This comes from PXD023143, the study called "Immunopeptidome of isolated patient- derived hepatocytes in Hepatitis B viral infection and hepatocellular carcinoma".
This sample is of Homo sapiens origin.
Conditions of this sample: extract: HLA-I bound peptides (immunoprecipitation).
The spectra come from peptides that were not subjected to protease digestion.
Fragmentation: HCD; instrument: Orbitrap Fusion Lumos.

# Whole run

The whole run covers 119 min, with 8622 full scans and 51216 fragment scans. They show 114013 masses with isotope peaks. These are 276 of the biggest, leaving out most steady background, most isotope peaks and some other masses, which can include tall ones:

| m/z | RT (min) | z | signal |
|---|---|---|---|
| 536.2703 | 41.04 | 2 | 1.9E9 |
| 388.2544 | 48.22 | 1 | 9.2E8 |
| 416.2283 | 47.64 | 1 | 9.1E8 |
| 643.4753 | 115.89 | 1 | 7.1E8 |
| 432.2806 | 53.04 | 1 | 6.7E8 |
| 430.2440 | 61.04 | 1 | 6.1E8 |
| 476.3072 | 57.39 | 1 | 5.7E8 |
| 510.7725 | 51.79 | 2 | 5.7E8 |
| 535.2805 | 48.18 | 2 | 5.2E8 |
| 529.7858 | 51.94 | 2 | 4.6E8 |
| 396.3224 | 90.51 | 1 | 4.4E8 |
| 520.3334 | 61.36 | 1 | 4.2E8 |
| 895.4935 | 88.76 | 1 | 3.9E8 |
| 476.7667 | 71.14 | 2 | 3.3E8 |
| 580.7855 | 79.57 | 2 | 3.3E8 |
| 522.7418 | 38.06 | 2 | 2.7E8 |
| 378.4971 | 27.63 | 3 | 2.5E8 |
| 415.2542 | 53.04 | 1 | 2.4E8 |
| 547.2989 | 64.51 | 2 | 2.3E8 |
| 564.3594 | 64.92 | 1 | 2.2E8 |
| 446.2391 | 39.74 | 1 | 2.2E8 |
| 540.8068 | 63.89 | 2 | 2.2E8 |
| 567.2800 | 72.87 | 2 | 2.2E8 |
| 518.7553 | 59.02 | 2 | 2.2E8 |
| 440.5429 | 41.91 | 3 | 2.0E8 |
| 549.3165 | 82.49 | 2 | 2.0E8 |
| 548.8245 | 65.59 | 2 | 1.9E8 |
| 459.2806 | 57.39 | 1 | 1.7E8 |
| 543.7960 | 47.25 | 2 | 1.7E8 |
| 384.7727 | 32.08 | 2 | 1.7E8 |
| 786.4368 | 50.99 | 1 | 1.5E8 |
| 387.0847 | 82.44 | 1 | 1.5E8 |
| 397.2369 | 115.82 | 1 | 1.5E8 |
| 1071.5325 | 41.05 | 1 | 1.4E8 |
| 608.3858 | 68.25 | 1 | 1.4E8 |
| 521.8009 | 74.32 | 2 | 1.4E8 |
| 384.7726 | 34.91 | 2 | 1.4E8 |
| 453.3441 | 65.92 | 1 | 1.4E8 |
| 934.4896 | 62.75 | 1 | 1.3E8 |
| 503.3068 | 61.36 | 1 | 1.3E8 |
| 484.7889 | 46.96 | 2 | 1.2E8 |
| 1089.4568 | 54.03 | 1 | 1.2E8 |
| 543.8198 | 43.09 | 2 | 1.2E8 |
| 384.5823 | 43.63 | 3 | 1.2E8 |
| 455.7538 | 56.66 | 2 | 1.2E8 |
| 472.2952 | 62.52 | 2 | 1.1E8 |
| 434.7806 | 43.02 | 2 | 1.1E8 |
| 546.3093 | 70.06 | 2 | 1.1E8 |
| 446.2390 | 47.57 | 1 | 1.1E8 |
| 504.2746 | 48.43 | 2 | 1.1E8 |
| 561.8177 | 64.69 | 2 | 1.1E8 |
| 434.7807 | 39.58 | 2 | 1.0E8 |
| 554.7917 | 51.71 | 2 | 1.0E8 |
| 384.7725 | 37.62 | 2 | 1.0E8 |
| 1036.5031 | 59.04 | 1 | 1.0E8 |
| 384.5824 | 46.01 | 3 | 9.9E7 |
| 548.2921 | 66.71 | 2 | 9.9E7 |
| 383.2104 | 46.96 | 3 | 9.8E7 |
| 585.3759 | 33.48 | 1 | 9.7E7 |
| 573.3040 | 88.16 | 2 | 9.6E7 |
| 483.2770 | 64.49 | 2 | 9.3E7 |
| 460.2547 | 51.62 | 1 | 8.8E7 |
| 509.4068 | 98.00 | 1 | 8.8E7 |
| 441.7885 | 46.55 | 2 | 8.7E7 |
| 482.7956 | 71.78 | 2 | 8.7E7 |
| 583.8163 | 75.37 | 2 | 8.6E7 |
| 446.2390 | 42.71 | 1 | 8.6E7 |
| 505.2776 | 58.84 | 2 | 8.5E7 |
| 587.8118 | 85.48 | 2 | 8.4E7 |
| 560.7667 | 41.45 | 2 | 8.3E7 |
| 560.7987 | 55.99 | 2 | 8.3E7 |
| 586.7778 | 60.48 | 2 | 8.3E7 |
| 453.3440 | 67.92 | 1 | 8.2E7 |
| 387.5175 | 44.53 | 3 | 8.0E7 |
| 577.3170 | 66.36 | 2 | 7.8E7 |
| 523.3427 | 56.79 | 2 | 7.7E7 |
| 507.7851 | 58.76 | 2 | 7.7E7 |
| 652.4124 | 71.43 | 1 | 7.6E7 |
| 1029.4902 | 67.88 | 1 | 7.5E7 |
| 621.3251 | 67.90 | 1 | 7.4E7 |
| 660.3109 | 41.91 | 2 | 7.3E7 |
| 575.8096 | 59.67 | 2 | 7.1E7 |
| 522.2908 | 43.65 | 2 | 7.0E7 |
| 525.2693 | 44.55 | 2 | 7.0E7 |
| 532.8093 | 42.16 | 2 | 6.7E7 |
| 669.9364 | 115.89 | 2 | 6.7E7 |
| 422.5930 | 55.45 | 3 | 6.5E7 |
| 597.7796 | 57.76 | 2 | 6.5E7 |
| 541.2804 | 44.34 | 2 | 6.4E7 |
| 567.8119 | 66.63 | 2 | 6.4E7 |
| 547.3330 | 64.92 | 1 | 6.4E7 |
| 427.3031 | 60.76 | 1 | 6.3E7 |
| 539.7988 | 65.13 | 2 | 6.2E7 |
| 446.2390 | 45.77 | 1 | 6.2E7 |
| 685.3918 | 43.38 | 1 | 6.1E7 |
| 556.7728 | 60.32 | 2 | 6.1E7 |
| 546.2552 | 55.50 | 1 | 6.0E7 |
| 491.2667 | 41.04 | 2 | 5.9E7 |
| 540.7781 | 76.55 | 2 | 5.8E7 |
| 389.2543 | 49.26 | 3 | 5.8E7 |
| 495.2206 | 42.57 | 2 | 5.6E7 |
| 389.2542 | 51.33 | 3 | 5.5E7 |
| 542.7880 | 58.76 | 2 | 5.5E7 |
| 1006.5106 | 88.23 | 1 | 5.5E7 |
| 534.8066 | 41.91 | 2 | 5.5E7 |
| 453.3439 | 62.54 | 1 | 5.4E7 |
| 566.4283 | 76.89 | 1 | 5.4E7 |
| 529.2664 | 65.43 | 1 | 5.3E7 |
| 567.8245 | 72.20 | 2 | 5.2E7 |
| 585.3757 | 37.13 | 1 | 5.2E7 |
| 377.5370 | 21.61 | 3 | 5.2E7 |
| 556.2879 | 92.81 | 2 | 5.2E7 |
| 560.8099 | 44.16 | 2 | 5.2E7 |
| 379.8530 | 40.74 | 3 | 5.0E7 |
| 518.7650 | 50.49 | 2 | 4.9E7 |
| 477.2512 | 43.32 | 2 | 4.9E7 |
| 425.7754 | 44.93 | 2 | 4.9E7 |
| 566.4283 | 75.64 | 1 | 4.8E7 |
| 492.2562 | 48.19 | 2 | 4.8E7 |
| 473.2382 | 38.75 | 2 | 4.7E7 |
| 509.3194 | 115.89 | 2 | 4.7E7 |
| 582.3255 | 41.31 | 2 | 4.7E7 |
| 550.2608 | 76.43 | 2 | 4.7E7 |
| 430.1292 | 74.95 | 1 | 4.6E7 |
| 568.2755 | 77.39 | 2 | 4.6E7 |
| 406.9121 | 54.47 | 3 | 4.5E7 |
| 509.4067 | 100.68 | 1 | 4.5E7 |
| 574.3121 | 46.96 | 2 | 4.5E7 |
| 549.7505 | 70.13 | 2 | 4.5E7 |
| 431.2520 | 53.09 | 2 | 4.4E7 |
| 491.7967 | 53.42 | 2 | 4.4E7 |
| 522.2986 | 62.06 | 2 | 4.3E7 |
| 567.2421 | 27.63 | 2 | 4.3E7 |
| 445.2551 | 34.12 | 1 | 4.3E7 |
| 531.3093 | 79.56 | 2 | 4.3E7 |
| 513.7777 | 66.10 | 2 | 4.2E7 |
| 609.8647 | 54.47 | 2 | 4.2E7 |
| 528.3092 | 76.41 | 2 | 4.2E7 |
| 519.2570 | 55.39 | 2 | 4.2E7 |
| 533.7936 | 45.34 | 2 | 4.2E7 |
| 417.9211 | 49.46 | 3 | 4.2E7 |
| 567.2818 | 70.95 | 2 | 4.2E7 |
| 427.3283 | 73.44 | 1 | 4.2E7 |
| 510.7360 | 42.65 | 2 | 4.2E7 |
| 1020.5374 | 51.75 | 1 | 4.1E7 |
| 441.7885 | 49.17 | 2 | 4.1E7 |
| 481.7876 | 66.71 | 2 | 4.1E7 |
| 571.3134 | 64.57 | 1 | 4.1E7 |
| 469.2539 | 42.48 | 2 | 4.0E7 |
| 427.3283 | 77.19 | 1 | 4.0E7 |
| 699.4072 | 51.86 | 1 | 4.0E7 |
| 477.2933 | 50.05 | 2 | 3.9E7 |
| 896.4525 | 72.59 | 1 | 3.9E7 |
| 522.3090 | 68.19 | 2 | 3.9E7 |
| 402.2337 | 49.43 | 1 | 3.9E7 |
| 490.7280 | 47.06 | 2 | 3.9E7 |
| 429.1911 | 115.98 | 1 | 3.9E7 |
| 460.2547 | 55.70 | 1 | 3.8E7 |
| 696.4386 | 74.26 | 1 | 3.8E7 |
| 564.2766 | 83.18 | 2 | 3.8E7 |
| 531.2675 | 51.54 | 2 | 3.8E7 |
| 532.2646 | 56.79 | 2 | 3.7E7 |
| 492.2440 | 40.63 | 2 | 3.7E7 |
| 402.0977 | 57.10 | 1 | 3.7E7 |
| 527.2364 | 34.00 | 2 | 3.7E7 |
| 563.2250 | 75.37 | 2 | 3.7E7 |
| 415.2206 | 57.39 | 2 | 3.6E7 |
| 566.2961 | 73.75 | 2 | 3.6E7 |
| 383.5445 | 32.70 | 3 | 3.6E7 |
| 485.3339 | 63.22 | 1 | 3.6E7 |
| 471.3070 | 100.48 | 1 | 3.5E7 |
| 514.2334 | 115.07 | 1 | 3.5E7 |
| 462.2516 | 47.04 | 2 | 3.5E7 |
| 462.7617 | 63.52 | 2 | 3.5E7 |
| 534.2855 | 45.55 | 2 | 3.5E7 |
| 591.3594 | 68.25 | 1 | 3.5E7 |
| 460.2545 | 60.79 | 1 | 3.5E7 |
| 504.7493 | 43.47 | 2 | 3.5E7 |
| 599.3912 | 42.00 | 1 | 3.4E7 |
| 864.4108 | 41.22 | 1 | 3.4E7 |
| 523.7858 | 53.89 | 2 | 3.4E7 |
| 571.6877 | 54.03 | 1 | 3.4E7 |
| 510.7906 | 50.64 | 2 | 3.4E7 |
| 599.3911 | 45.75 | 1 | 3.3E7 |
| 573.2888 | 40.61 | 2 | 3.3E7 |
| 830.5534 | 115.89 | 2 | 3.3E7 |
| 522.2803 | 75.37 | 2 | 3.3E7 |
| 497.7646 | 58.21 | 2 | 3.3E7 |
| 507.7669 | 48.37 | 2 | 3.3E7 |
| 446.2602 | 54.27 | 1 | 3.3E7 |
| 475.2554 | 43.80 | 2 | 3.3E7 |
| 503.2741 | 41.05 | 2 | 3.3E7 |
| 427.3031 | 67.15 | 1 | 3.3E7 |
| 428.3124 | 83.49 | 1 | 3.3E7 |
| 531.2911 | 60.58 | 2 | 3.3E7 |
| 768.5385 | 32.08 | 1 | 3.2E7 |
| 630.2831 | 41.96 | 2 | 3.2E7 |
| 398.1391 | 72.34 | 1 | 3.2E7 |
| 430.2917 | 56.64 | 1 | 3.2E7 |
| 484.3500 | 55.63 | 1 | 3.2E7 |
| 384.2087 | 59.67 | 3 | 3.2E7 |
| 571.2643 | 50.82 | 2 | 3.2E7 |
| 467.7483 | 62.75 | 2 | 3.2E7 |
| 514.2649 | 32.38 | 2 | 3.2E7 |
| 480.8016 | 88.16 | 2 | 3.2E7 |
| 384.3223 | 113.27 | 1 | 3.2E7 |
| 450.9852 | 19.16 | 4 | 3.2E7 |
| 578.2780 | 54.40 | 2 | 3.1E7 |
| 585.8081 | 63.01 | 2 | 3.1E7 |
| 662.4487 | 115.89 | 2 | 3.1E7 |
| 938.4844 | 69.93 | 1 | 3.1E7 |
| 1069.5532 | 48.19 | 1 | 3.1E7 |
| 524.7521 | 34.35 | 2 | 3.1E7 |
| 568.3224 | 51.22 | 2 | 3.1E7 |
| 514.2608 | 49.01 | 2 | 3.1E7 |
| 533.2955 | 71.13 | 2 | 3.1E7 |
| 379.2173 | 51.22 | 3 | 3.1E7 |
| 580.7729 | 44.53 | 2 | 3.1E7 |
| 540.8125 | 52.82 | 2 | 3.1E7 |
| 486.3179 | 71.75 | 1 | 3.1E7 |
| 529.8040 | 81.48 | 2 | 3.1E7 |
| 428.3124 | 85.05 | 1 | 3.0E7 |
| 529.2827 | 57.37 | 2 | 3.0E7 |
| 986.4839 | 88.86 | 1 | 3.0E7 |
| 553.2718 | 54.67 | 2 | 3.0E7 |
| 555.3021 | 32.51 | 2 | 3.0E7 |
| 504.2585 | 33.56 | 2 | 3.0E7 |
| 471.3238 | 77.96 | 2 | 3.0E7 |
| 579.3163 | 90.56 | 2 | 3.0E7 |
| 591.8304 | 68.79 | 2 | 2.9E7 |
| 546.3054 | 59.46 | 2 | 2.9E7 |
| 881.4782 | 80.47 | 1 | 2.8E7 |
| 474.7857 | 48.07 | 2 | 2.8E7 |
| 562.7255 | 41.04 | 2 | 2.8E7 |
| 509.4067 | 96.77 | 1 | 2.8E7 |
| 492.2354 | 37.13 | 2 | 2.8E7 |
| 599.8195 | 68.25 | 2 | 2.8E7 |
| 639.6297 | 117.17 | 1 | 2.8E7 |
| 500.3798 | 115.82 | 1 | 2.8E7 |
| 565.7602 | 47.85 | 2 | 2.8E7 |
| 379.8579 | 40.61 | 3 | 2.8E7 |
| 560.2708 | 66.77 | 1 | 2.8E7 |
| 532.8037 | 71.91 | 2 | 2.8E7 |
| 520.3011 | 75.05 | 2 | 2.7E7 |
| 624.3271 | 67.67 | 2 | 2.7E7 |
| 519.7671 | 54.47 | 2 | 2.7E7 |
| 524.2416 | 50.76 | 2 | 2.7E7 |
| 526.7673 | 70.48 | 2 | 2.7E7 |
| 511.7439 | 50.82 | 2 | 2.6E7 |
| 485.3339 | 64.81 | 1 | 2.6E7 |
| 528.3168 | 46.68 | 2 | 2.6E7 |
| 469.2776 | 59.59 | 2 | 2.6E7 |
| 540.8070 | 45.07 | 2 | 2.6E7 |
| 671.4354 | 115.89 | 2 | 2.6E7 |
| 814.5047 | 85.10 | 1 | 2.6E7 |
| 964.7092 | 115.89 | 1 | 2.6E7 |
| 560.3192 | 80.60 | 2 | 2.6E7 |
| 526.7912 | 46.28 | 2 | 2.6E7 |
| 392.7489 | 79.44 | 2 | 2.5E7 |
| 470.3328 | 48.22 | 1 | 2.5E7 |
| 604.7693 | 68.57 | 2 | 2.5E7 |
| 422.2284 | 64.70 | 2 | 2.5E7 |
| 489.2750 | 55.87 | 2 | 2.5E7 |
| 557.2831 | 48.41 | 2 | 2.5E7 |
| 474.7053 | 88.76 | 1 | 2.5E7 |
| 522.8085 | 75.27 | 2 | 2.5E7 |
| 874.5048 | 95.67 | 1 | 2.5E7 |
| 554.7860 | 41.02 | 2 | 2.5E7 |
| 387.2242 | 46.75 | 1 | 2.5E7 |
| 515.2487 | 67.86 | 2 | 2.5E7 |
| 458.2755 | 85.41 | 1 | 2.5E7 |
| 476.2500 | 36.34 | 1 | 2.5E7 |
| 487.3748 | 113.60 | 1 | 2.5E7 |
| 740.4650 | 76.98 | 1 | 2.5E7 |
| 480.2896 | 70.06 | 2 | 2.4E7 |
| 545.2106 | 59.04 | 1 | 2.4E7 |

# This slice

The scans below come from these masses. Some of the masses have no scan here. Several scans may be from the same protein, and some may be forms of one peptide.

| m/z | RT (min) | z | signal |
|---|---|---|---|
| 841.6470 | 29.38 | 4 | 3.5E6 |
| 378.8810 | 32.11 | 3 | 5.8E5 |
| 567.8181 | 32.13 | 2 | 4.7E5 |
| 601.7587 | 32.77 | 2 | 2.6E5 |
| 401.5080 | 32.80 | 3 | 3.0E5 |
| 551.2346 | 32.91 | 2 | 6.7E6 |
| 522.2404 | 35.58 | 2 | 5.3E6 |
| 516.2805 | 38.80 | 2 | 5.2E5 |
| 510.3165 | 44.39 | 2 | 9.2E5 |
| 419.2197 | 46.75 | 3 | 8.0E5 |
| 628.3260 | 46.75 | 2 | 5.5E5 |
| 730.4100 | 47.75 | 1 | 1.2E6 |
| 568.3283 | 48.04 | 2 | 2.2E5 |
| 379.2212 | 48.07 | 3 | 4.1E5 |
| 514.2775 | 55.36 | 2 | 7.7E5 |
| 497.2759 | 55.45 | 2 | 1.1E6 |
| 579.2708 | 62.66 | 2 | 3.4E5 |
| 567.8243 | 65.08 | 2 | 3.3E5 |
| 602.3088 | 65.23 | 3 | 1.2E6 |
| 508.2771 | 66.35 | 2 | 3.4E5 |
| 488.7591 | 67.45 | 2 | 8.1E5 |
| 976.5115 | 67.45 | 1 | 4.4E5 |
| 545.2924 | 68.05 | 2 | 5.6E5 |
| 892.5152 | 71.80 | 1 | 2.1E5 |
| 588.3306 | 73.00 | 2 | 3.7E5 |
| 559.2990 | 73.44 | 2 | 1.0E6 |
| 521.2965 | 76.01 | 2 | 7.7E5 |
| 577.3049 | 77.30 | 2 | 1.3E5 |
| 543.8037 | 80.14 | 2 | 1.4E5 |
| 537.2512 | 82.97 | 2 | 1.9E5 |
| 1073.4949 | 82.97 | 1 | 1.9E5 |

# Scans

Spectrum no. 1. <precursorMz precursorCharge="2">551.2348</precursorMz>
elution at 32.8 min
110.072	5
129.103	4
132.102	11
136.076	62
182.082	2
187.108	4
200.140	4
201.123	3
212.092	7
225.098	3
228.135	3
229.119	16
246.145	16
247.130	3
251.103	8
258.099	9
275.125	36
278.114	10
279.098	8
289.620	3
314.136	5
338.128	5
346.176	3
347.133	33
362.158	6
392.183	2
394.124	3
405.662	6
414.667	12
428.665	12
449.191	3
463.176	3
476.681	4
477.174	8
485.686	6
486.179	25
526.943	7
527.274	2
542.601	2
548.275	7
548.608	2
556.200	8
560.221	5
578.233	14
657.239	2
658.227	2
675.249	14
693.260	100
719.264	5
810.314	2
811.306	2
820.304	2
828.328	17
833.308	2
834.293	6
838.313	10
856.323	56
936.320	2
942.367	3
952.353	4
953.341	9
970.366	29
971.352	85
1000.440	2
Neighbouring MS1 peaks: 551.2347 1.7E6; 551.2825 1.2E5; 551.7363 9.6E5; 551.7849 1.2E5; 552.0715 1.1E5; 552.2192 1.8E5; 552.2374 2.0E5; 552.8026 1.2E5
First choice: HHSSEDYNL
Assignment confidence: 99%
Fragment annotation:
693.260: b6
136.076: imm. Y
856.323: b7
275.125: b2
347.133: b6 2+
970.366: b8
828.328: a7
246.145: y2
229.119: y2-NH3
675.249: b6-H2O
578.233: b5
428.665: b7 2+
132.102: y1
838.313: b7-H2O
278.114: int(YN)
953.341: b8-NH3
477.174: b8-NH3 2+
279.098: int(DY)
251.103: int(DY-CO)
485.686: b8 2+
362.158: b3
110.072: imm. H
338.128: b6-H2O 2+
560.221: b5-H2O
952.353: b8-H2O
476.681: b8-H2O 2+
449.191: b4
247.130: a2
225.098: b4 2+
289.620: b5 2+
942.367: a8
228.135: y2-H2O
810.314: y7-NH3
392.183: y3-NH3

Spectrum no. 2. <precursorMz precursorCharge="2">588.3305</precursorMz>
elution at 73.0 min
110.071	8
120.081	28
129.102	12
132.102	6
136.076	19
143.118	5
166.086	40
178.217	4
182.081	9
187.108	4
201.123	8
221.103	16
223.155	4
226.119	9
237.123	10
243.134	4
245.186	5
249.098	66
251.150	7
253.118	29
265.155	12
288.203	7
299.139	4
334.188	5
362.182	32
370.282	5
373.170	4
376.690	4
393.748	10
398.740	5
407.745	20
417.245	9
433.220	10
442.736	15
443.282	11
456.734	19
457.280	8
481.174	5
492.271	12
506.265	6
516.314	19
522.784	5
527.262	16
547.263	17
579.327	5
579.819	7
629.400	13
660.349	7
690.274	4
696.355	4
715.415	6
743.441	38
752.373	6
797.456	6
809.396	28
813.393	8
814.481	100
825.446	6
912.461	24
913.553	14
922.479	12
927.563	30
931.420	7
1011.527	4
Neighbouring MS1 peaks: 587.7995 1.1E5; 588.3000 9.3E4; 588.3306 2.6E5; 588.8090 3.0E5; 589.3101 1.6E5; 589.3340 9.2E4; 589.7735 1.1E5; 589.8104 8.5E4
First choice: (pyro)-QHLANIVERL
Assignment confidence: 99%
Fragment annotation:
814.481: y7
249.098: b2
743.441: y6
362.182: b3
927.563: y8
407.745: y7 2+
516.314: y4
547.263: b5
221.103: a2
629.400: y5
433.220: b4
417.245: y3
110.071: imm. H
251.150: int(HL)
660.349: b6
288.203: y2
579.819: p-NH3 2+
132.102: y1
797.456: y7-NH3
398.740: y7-H2O 2+
522.784: b9 2+
579.327: p-H2O 2+
334.188: a3
223.155: int(HL-CO)

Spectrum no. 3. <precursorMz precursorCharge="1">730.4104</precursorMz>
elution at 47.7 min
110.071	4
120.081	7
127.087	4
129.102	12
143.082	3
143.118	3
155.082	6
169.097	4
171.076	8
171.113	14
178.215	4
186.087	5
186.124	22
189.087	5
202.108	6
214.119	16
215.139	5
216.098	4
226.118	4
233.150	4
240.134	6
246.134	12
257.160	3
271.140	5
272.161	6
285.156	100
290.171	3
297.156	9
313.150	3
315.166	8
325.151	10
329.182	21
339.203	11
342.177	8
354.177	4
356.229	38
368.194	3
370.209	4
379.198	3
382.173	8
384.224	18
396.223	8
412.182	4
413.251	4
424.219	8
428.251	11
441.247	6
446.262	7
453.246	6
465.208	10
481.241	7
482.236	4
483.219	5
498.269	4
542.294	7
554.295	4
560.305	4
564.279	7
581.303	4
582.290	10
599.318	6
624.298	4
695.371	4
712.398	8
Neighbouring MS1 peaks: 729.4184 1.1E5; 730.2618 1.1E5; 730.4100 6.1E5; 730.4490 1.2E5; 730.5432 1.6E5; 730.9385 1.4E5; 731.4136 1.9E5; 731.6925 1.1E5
First choice: VANVGGTL
Assignment confidence: 95%
Fragment annotation:
285.156: b3
356.229: a4
186.124: int(NV-CO)
329.182: y4-H2O
384.224: b4
214.119: int(NV)
171.113: b2
428.251: y5-H2O
582.290: b7-NH3
712.398: p-H2O
342.177: int(ANVG)
424.219: b5-NH3
315.166: int(VGGT)
446.262: y5
481.241: b6-NH3
542.294: y6-H2O
441.247: b5
599.318: b7
272.161: y3-H2O
215.139: y2-H2O
186.087: int(AN)
271.140: int(NVG)
413.251: a5
581.303: b7-H2O
233.150: y2
216.098: int(GGT)
560.305: y6
498.269: b6
143.118: a2
257.160: a3
290.171: y3

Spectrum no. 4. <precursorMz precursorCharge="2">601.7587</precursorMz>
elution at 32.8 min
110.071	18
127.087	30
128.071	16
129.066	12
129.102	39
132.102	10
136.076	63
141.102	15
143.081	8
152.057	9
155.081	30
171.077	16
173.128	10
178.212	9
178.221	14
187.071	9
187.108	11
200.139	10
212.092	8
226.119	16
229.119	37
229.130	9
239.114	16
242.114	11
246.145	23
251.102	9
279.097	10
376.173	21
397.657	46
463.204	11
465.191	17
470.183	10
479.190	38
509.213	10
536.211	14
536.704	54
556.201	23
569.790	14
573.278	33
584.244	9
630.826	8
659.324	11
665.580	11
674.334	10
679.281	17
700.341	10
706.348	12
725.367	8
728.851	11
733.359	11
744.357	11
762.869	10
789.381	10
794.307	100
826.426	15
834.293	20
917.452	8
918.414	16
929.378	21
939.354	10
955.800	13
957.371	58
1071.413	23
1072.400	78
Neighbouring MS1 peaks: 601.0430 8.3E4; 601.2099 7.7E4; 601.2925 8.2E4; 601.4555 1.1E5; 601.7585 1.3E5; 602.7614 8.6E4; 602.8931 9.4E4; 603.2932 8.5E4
Against scan 1, the neutral mass is about 101.05 Da heavier. Shared peaks include that scan's y1 and y2. Shifted by that mass, divided by the ion's charge: that scan's b2 to 376.173 (b3 here), b3 to 463.204 (b4 here), b5 to 679.281 (b6 here), b6 to 794.307 (b7 here), b6 2+ to 397.657 (b7 2+ here).
First choice: THHSSEDYNL
Assignment confidence: 99%
Fragment annotation:
794.307: b7
136.076: imm. Y
957.371: b8
397.657: b7 2+
479.190: b8 2+
229.119: y2-NH3
246.145: y2
1071.413: b9
376.173: b3
929.378: a8
110.071: imm. H
679.281: b6
239.114: b2
536.211: b9 2+
463.204: b4
132.102: y1
470.183: b8-H2O 2+
279.097: int(DY)
939.354: b8-H2O
251.102: int(DY-CO)

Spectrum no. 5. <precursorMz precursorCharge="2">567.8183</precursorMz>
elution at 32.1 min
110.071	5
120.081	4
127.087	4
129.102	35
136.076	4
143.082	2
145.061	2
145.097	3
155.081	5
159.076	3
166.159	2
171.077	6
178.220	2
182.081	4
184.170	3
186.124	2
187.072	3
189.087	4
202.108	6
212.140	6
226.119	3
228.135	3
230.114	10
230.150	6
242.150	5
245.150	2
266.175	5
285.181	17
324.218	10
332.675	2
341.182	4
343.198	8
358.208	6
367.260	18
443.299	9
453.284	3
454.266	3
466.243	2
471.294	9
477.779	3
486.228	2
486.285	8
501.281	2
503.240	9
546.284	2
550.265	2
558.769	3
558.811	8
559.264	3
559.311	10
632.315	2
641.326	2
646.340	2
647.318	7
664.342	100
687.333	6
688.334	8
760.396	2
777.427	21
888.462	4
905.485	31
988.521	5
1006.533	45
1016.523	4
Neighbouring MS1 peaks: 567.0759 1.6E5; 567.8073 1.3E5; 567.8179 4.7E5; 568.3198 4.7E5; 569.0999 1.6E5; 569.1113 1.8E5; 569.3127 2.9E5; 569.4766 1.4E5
First choice: KTQIPTQRY
Assignment confidence: 99%
Fragment annotation:
664.342: y5
1006.533: y8
905.485: y7
777.427: y6
559.311: p-NH3 2+
230.114: int(TQ)
471.294: b4
443.299: a4
558.811: p-H2O 2+
343.198: int(TQI)
647.318: y5-NH3
230.150: b2
358.208: b3
212.140: b2-H2O
242.150: int(QI)
988.521: y8-H2O
136.076: imm. Y
182.081: y1
341.182: b3-NH3
888.462: y7-NH3
453.284: b4-H2O
454.266: b4-NH3
466.243: y3
332.675: y5 2+
550.265: y4-NH3
760.396: y6-NH3

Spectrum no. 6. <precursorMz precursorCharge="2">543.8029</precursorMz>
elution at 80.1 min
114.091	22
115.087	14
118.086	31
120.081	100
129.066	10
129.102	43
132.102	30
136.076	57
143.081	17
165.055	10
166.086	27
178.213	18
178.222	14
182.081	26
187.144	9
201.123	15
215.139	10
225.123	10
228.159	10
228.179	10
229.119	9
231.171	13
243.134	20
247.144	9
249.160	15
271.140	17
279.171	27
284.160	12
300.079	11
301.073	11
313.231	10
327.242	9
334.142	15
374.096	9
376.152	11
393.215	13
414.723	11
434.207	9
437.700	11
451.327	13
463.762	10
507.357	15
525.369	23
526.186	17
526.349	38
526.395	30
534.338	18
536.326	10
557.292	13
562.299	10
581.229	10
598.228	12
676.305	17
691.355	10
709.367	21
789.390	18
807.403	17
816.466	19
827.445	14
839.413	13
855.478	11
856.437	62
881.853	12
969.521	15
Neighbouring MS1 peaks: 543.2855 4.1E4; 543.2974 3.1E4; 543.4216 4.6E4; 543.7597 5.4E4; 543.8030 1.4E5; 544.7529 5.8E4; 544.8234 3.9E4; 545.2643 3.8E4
First choice: AAQYKFFIV
Assignment confidence: 99%
Fragment annotation:
120.081: imm. F
856.437: b7
136.076: imm. Y
118.086: y1
709.367: b6
816.466: y6
271.140: b3
143.081: b2
969.521: b8
115.087: a2
231.171: y2
839.413: b7-NH3
536.326: int(KFFI)
562.299: b5
691.355: b6-H2O
434.207: b4

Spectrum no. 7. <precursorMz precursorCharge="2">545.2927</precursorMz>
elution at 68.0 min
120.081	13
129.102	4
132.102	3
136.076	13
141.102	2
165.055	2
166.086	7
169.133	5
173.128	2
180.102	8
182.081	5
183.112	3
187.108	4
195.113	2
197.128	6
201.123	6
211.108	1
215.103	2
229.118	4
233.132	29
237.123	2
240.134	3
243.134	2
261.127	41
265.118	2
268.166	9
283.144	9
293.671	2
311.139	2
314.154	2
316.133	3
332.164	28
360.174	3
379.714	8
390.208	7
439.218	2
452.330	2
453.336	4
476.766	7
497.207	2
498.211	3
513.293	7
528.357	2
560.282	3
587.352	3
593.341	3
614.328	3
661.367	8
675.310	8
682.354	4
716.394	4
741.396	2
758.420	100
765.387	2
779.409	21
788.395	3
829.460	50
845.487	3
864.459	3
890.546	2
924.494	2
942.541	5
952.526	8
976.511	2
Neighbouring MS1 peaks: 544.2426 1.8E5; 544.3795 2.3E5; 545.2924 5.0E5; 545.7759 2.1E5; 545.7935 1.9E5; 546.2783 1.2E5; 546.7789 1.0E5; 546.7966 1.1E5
First choice: M(ox)LAPPRELF
Assignment confidence: 99%
Fragment annotation:
758.420: y6
829.460: y7
261.127: b2
233.132: a2
332.164: b3
120.081: imm. F
268.166: b3-CH4SO
661.367: y5
379.714: y6 2+
166.086: y1
513.293: p-CH4SO 2+
197.128: b2-CH4SO
942.541: y8
593.341: int(PPREL)
741.396: y6-NH3
243.134: int(EL)
314.154: b3-H2O
924.494: b8
195.113: int(PP)

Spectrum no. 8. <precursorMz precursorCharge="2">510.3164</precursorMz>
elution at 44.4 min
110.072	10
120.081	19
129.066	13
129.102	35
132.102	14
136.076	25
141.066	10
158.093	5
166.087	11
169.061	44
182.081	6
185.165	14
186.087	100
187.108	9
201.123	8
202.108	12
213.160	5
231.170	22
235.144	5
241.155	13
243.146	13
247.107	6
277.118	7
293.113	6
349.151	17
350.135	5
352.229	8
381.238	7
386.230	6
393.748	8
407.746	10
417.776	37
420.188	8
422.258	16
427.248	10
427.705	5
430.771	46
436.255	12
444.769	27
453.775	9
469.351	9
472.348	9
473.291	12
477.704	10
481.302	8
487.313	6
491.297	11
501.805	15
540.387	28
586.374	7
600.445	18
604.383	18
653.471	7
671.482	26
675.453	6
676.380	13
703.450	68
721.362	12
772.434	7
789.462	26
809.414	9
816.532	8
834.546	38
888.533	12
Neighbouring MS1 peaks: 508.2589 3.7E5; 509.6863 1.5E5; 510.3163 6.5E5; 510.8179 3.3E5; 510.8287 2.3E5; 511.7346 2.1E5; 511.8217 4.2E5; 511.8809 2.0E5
First choice: GQYAKKLVL
Assignment confidence: 99%
Fragment annotation:
186.087: b2
169.061: b2-NH3
834.546: y7
417.776: y7 2+
444.769: b8 2+
789.462: b7
671.482: y6
136.076: imm. Y
231.170: y2
600.445: y5
349.151: b3
501.805: p-NH3 2+
132.102: y1
676.380: b6
888.533: b8
473.291: y8-NH3 2+
436.255: b8-NH3 2+
491.297: int(YAKK)
472.348: y4
469.351: int(KKLV)
420.188: b4
772.434: b7-NH3
386.230: b7-H2O 2+
213.160: y2-H2O
158.093: a2

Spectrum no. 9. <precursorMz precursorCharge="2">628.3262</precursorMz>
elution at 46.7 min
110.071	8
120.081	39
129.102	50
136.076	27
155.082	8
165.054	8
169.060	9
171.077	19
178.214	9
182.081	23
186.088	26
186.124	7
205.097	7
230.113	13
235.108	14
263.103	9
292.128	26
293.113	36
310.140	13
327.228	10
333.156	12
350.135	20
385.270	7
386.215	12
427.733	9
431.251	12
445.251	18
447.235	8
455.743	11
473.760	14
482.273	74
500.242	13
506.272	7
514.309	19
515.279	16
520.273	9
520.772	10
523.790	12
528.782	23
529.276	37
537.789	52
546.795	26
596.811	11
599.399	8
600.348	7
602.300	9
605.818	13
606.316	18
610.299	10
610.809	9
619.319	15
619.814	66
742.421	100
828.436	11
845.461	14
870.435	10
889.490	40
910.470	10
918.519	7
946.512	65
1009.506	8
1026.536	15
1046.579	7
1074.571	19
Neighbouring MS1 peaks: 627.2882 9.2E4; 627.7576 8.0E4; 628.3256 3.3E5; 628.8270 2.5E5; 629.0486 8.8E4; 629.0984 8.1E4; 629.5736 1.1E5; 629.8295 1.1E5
First choice: TQRKLDFGQY
Assignment confidence: 99%
Fragment annotation:
742.421: b6
619.814: p-NH3 2+
946.512: b8
537.789: b9 2+
889.490: b7
120.081: imm. F
529.276: b9-NH3 2+
293.113: y2-NH3
136.076: imm. Y
186.088: int(GQ)
292.128: y2-H2O
528.782: b9-H2O 2+
182.081: y1
350.135: y3-NH3
1074.571: b9
514.309: b4
445.251: b7 2+
619.319: p-H2O 2+
1026.536: y8
235.108: int(DF-CO)
473.760: b8 2+
310.140: y2
230.113: b2
386.215: b3
333.156: int(FGQ)
870.435: y7
263.103: int(DF)
1009.506: y8-NH3
918.519: a8
205.097: int(FG)
1046.579: a9

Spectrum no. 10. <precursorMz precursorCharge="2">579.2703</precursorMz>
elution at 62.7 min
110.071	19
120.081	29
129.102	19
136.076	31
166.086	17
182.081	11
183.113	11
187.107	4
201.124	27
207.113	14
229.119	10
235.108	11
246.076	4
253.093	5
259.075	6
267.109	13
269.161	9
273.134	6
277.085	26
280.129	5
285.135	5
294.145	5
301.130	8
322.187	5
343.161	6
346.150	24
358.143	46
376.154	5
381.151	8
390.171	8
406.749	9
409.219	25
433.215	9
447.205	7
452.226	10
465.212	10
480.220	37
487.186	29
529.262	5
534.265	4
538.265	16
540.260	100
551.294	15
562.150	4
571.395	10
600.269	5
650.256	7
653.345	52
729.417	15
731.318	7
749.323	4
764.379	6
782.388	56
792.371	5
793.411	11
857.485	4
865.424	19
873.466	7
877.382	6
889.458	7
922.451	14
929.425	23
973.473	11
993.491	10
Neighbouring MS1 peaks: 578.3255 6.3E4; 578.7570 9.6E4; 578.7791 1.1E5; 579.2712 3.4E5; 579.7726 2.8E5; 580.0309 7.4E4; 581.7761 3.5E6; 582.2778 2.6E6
First choice: EVM(ox)EIMSRF
Assignment confidence: 99%
Fragment annotation:
540.260: y4
782.388: y6
653.345: y5
358.143: b3-H2O
487.186: b4-H2O
120.081: imm. F
201.124: a2
277.085: int(M(ox)E)
409.219: y3
929.425: y7
865.424: y7-CH4SO
166.086: y1
465.212: y7 2+
229.119: b2
433.215: y7-CH4SO 2+
390.171: int(M(ox)EI)
731.318: b6-H2O
764.379: y6-H2O
259.075: int(M(ox)E-H2O)
600.269: b5-H2O
376.154: b3
322.187: y2
749.323: b6

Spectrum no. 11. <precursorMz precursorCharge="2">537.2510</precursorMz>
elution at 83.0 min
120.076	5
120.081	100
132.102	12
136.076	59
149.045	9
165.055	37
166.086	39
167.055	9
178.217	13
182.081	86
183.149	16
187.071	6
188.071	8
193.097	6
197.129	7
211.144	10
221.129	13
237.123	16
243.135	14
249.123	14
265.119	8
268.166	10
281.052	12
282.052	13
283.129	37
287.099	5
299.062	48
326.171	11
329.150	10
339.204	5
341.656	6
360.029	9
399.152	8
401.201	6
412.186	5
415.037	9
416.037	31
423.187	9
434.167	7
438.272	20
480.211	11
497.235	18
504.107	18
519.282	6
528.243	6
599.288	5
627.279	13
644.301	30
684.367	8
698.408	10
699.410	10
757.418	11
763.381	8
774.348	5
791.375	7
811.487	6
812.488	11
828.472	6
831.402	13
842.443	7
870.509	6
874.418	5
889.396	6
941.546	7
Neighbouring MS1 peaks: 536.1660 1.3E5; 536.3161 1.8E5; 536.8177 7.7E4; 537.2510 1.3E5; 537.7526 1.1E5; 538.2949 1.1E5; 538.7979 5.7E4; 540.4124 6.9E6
First choice: PIDGNFFTY
Assignment confidence: 99%
Fragment annotation:
120.081: imm. F
182.081: y1
136.076: imm. Y
283.129: y2
644.301: b6
497.235: b5
183.149: a2
249.123: int(FT)
627.279: b6-NH3
221.129: int(FT-CO)
326.171: b3
480.211: b5-NH3
211.144: b2
763.381: a7
265.119: y2-H2O
434.167: int(DGNF)
791.375: b7
528.243: p-H2O 2+
287.099: int(DGN)
412.186: y3-H2O
774.348: b7-NH3

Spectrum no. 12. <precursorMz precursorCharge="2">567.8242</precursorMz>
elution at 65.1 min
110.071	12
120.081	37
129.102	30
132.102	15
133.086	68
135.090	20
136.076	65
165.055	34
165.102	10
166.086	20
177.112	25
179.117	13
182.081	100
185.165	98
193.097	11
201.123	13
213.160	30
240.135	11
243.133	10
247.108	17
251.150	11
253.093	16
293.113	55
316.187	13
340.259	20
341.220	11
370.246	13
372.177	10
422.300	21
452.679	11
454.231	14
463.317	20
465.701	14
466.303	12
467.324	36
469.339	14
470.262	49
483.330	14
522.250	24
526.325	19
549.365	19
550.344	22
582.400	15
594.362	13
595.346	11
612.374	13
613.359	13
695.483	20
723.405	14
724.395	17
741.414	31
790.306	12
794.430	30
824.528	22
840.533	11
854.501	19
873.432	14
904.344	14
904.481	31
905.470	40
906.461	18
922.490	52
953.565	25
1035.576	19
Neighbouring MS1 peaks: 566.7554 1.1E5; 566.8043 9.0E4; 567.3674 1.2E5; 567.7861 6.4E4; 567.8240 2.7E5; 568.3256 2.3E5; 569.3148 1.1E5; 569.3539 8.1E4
First choice: VLQKLLEEY
Assignment confidence: 99%
Fragment annotation:
182.081: y1
185.165: a2
136.076: imm. Y
293.113: y2-H2O
922.490: y7
905.470: y7-NH3
904.481: y7-H2O
794.430: y6
213.160: b2
953.565: b8
824.528: b7
695.483: b6
1035.576: y8
582.400: b5
483.330: int(LQKL)
370.246: int(LQK)
341.220: b3
243.133: int(LE)
372.177: int(LEE)

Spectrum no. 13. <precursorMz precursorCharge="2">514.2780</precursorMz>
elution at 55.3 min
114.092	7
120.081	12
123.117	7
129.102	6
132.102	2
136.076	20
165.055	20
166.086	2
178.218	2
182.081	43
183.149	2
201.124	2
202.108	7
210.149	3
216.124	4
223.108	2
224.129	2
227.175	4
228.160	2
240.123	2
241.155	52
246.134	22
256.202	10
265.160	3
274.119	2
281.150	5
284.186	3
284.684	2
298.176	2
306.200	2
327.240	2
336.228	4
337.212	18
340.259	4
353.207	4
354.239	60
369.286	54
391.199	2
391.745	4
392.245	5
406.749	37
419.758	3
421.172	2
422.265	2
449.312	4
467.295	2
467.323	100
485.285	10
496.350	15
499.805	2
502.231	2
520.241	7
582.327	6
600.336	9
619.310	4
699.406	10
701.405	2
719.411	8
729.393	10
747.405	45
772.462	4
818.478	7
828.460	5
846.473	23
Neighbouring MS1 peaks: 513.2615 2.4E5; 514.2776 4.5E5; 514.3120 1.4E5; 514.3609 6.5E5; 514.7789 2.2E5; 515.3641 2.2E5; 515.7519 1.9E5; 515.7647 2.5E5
First choice: KVVEGSFVY
Assignment confidence: 98%
Fragment annotation:
747.405: b7
182.081: y1
846.473: b8
136.076: imm. Y
120.081: imm. F
729.393: b7-H2O
600.336: b6
719.411: a7
818.478: a8
582.327: b6-H2O
828.460: b8-H2O
281.150: y2
421.172: int(EGSF)
391.199: int(GSFV)
327.240: b3

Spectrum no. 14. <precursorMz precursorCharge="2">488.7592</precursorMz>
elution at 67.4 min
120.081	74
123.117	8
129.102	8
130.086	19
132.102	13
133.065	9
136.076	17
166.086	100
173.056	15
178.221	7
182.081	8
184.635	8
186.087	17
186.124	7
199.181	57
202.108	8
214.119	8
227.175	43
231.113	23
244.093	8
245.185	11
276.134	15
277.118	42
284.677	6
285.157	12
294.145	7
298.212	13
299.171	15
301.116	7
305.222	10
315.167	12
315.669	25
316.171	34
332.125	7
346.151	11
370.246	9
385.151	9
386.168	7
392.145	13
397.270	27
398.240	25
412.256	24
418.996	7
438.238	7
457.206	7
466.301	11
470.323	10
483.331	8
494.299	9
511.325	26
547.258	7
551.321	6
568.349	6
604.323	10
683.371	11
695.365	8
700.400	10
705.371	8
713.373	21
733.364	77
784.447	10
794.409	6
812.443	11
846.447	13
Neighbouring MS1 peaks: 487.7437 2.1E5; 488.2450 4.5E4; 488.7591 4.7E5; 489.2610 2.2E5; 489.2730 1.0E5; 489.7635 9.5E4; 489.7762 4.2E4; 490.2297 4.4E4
First choice: ILANVGDQF
Assignment confidence: 99%
Fragment annotation:
166.086: y1
120.081: imm. F
199.181: a2
227.175: b2
277.118: y2-NH3
511.325: b5
398.240: int(LANV)
412.256: b4
186.087: int(AN)
299.171: int(LAN)
276.134: y2-H2O
173.056: int(GD)
298.212: b3
392.145: y3-NH3
285.157: int(ANV)
683.371: b7
494.299: b5-NH3
214.119: int(NV)
483.331: a5
244.093: int(DQ)
186.124: int(NV-CO)
386.168: int(NVGD)
301.116: int(GDQ)
294.145: y2
568.349: b6
551.321: b6-NH3
794.409: b8-NH3

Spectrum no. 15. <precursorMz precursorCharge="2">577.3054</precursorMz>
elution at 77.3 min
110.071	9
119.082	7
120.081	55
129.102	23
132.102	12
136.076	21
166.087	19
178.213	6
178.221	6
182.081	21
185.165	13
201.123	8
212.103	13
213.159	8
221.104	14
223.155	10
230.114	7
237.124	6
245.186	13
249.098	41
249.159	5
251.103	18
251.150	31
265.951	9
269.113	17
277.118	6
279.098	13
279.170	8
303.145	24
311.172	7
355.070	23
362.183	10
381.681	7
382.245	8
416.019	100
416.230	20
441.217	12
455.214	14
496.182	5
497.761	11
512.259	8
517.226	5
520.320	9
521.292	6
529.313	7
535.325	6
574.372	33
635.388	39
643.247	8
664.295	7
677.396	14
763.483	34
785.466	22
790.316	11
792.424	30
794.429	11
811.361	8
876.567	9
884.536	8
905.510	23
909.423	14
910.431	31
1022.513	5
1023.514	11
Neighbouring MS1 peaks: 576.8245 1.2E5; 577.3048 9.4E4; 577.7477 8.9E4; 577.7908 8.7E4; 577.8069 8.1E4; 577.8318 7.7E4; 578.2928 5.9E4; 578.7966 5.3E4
First choice: (pyro)-QHLDERFLL
Assignment confidence: 99%
Fragment annotation:
120.081: imm. F
249.098: b2
792.424: y6
905.510: y7
909.423: b7
455.214: b7 2+
677.396: y5
221.104: a2
245.186: y2
132.102: y1
362.183: b3
110.071: imm. H
381.681: b6 2+
1022.513: b8

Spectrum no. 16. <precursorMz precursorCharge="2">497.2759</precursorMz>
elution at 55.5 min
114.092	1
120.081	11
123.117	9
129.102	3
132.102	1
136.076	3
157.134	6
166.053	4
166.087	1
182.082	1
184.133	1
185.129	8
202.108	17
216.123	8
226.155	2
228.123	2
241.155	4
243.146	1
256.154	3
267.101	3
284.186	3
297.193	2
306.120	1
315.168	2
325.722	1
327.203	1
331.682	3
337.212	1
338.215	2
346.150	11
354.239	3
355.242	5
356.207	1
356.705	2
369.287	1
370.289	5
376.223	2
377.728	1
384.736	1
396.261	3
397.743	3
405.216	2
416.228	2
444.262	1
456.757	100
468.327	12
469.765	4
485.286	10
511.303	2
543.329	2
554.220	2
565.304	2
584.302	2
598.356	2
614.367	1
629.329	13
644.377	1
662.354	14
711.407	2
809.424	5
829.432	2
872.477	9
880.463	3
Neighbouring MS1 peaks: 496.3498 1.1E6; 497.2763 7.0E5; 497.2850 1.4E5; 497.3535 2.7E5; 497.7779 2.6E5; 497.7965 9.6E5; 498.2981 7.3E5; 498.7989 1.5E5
First choice: IAFPKAVTM(ox)
Assignment confidence: 99%
Fragment annotation:
662.354: y6
120.081: imm. F
185.129: b2
157.134: a2
809.424: y7
166.053: y1
267.101: y2
880.463: y8
331.682: y6 2+
405.216: y7 2+
598.356: y6-CH4SO
565.304: y5

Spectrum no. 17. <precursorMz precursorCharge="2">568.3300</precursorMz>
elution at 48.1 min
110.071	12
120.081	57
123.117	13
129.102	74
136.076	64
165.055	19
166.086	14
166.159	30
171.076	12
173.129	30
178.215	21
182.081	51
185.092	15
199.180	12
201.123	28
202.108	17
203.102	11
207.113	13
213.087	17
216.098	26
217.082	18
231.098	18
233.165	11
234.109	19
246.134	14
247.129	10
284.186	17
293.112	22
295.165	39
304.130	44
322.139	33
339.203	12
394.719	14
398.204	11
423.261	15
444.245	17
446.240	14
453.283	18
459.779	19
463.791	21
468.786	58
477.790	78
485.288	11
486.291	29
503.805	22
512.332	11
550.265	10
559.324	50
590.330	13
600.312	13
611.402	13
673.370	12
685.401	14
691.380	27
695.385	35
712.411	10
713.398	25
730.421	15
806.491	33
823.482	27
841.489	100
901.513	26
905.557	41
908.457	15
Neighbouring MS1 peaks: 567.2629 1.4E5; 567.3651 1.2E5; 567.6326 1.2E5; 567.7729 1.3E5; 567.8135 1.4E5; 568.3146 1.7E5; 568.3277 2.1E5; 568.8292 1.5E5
First choice: ETVNRIKLY
Assignment confidence: 99%
Fragment annotation:
841.489: b7
477.790: b8 2+
136.076: imm. Y
468.786: b8-H2O 2+
182.081: y1
559.324: p-H2O 2+
905.557: y7
295.165: y2
695.385: b6-H2O
806.491: y6
173.129: int(TV-CO)
201.123: int(TV)
823.482: b7-H2O
713.398: b6
503.805: y8 2+
453.283: y7 2+
231.098: b2
213.087: b2-H2O
423.261: y3
685.401: a6
600.312: b5
203.102: a2
512.332: int(NRIK)

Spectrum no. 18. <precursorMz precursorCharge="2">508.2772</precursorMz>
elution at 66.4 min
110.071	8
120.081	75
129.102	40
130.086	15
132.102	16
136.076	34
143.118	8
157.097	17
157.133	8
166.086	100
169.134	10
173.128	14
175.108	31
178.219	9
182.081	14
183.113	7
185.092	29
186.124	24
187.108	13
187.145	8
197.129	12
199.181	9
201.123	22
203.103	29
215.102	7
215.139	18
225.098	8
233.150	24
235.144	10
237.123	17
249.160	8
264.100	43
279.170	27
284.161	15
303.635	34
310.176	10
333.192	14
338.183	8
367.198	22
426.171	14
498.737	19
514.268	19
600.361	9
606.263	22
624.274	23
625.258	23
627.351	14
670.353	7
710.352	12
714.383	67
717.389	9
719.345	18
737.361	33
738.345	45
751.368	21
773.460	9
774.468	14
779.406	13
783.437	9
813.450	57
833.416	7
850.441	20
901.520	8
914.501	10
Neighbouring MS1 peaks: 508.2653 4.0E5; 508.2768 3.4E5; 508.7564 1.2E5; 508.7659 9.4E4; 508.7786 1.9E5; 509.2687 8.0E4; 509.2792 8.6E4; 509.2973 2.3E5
First choice: TTVSLFGKY
Assignment confidence: 99%
Fragment annotation:
120.081: imm. F
714.383: y6
813.450: y7
136.076: imm. Y
175.108: a2
203.103: b2
185.092: b2-H2O
367.198: y3
514.268: y4
284.161: b3-H2O
333.192: int(FGK)
627.351: y5
182.081: y1
914.501: y8
310.176: y2

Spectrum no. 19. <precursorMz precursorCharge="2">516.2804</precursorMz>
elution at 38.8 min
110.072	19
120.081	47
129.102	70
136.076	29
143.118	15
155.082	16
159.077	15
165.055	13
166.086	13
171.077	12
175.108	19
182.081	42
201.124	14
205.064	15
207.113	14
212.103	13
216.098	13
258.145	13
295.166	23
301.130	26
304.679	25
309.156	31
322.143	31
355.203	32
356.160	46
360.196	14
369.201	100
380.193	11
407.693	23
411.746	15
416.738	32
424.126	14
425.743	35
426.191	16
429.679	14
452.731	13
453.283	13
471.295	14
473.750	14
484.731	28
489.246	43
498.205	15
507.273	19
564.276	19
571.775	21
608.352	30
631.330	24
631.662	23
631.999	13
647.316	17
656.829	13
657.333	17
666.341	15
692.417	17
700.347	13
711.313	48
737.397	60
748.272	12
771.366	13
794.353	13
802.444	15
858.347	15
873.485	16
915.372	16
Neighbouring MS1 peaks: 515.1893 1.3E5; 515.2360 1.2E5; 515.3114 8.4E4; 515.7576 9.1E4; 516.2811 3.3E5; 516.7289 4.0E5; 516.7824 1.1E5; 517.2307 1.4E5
First choice: GTAKIHELY
Assignment confidence: 99%
Fragment annotation:
369.201: b7 2+
737.397: b7
182.081: y1
425.743: b8 2+
416.738: b8-H2O 2+
608.352: b6
136.076: imm. Y
304.679: b6 2+
295.166: y2
507.273: p-H2O 2+
110.072: imm. H
873.485: y7
802.444: y6
159.077: b2
360.196: b7-H2O 2+
471.295: b5
212.103: b3-H2O
453.283: b5-H2O
380.193: int(IHE)

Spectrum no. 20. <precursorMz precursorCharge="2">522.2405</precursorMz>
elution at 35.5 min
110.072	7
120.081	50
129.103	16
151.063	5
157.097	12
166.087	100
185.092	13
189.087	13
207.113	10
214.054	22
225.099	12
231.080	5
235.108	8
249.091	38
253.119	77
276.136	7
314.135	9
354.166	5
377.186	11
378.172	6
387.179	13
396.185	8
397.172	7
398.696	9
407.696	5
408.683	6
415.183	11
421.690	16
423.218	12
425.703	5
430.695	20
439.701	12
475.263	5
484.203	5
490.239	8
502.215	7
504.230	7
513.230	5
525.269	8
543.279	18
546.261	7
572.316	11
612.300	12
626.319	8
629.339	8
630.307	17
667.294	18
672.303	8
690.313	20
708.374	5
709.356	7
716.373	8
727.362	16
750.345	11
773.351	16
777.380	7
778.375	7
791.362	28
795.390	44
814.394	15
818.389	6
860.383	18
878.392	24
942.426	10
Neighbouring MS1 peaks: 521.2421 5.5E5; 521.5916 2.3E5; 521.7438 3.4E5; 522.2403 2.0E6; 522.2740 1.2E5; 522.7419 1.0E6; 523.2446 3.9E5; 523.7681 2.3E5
First choice: TM(ox)KPSETSF
Assignment confidence: 99%
Fragment annotation:
166.087: y1
253.119: y2
120.081: imm. F
795.390: y7
249.091: b2
791.362: b7
878.392: b8
430.695: b8-H2O 2+
690.313: b6
667.294: y6
860.383: b8-H2O
727.362: b7-CH4SO
773.351: b7-H2O
814.394: b8-CH4SO
189.087: int(TS)
387.179: b7-H2O 2+
185.092: b2-CH4SO
439.701: b8 2+
415.183: int(PSET)
377.186: b3
942.426: y8
314.135: int(PSE)
490.239: p-CH4SO 2+
235.108: y2-H2O
396.185: b7 2+
626.319: b6-CH4SO
672.303: b6-H2O
276.136: int(M(ox)K)
777.380: y7-H2O
502.215: int(PSETS)
354.166: y3
231.080: b2-H2O
513.230: p-H2O 2+

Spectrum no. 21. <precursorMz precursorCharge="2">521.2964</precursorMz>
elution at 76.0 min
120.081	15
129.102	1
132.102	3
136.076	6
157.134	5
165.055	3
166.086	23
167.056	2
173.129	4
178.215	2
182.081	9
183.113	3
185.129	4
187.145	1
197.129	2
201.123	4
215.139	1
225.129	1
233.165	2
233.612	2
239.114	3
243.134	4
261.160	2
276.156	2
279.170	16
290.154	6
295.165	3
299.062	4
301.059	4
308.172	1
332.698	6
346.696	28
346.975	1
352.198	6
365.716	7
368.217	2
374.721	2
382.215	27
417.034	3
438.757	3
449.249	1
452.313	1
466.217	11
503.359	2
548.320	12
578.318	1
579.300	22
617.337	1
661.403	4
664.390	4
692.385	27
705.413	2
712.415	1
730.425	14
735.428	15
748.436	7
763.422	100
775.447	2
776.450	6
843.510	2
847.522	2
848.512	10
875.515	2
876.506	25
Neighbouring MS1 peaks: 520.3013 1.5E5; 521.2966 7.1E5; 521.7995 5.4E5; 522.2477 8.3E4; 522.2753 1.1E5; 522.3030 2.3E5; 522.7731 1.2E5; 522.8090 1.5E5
First choice: RHGDILALF
Assignment confidence: 99%
Fragment annotation:
763.422: b7
346.696: b6 2+
692.385: b6
382.215: b7 2+
876.506: b8
166.086: y1
579.300: b5
279.170: y2
735.428: a7
120.081: imm. F
466.217: b4
848.512: a8
290.154: b5 2+
157.134: int(LA-CO)
185.129: int(LA)
664.390: a6
438.757: b8 2+
233.612: b4 2+
276.156: b2-H2O
261.160: y2-H2O

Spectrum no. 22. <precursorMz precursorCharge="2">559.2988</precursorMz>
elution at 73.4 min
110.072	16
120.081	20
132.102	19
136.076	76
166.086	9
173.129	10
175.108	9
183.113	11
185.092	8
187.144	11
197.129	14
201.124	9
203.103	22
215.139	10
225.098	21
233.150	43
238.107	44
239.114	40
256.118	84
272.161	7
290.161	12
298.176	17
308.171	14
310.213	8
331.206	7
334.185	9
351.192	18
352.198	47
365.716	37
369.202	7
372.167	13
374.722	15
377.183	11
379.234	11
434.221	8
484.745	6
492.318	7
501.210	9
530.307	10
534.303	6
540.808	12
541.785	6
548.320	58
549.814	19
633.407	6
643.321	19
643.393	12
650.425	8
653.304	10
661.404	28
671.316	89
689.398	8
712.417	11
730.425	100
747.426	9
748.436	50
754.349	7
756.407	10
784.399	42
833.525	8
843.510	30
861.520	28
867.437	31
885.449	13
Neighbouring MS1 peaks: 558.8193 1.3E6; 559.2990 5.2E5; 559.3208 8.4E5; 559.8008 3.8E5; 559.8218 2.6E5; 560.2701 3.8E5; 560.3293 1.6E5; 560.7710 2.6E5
First choice: SHFEGLITTI
Assignment confidence: 99%
Fragment annotation:
671.316: b6
233.150: y2
784.399: b7
867.437: b8-H2O
225.098: b2
120.081: imm. F
132.102: y1
643.321: a6
110.072: imm. H
885.449: b8
372.167: b3
653.304: b6-H2O
756.407: a7
215.139: y2-H2O
501.210: b4
434.221: b8-H2O 2+
484.745: b9-H2O 2+

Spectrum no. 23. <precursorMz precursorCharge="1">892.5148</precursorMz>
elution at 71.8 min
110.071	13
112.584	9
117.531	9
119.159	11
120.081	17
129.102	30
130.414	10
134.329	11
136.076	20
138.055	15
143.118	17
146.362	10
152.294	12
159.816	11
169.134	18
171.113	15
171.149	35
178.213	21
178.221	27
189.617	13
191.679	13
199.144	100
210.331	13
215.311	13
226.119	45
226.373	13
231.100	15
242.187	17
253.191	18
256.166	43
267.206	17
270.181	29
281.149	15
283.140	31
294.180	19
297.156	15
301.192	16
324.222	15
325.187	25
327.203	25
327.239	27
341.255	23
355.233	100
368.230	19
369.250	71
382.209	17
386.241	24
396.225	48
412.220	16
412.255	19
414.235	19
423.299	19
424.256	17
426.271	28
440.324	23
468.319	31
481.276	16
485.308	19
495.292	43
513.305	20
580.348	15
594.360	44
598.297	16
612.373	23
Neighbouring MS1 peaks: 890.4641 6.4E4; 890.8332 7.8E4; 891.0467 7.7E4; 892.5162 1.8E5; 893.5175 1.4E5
First choice: VVVGIGSVY
Assignment confidence: 98%
Fragment annotation:
355.233: b4
199.144: b2
369.250: int(VVGI)
594.360: b7-H2O
256.166: int(VVG)
171.149: a2
468.319: b5
270.181: int(VGI)
327.239: a4
327.203: int(VGIG)
440.324: a5
612.373: b7
136.076: imm. Y
281.149: y2

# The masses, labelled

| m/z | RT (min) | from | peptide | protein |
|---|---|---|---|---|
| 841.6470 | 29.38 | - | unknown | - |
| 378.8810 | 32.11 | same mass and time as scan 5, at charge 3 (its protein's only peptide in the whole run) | KTQIPTQRY | PSMA1 (rests on one peptide) |
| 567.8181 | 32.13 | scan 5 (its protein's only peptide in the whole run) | KTQIPTQRY | PSMA1 (rests on one peptide) |
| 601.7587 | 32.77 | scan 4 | THHSSEDYNL | AGMO |
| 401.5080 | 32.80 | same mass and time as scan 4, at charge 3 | THHSSEDYNL | AGMO |
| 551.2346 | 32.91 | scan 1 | HHSSEDYNL | AGMO |
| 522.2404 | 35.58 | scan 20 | TM(ox)KPSETSF | AGMO |
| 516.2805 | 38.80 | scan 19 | GTAKIHELY | MARCHF6 |
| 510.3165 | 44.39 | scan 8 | GQYAKKLVL | CYP8B1 |
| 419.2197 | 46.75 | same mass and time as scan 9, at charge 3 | TQRKLDFGQY | CYP8B1 |
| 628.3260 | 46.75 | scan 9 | TQRKLDFGQY | CYP8B1 |
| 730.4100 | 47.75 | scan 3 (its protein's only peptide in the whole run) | VANVGGTL | ACOT1 (or a close relative) (rests on one peptide) |
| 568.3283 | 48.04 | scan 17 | ETVNRIKLY | GDI1 |
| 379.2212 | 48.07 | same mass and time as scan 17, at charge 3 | ETVNRIKLY | GDI1 |
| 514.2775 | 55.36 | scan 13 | KVVEGSFVY | GDI1 |
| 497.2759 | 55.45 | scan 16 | IAFPKAVTM(ox) | SLC6A12 |
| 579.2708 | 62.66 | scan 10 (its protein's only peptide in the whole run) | EVM(ox)EIMSRF | POLH (rests on one peptide) |
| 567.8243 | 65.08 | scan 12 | VLQKLLEEY | UTRN |
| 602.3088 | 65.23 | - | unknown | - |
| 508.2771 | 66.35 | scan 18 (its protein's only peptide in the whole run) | TTVSLFGKY | PIK3C3 (rests on one peptide) |
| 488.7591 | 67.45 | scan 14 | ILANVGDQF | KDM3B |
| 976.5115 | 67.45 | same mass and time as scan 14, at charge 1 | ILANVGDQF | KDM3B |
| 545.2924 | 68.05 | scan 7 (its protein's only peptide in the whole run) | M(ox)LAPPRELF | CNOT11 (rests on one peptide) |
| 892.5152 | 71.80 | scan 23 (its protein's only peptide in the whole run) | VVVGIGSVY | ACER2 (rests on one peptide) |
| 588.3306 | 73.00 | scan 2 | (pyro)-QHLANIVERL | TRIM34 |
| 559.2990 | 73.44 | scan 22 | SHFEGLITTI | MARCHF6 |
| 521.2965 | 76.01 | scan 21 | RHGDILALF | CYP8B1 |
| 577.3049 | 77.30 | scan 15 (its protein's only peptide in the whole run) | (pyro)-QHLDERFLL | NLGN4Y (rests on one peptide) |
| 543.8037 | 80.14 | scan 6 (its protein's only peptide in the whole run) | AAQYKFFIV | RNASE6 (rests on one peptide) |
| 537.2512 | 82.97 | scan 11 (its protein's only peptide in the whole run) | PIDGNFFTY | ALDH1A1 (rests on one peptide) |
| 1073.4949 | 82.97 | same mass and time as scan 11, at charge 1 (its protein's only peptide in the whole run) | PIDGNFFTY | ALDH1A1 (rests on one peptide) |

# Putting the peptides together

- Scans 1, 4 and 20: 3 peptides of Alkylglycerol monooxygenase (AGMO, Q6ZNB7). These scans cover residues 22-30 and 147-156 of its 445 residues.
- Scans 8, 9 and 21: 3 peptides of 7-alpha-hydroxycholest-4-en-3-one 12-alpha-hydroxylase (CYP8B1, Q9UNU6). These scans cover residues 93-108 and 377-385 of its 501 residues.
- Scans 13 and 17: 2 peptides of Rab GDP dissociation inhibitor alpha (GDI1, P31150). These scans cover residues 103-111 and 204-212 of its 447 residues.
- Scans 19 and 22: 2 peptides of E3 ubiquitin-protein ligase MARCHF6 (MARCHF6, O60337). These scans cover residues 328-337 and 668-676 of its 910 residues.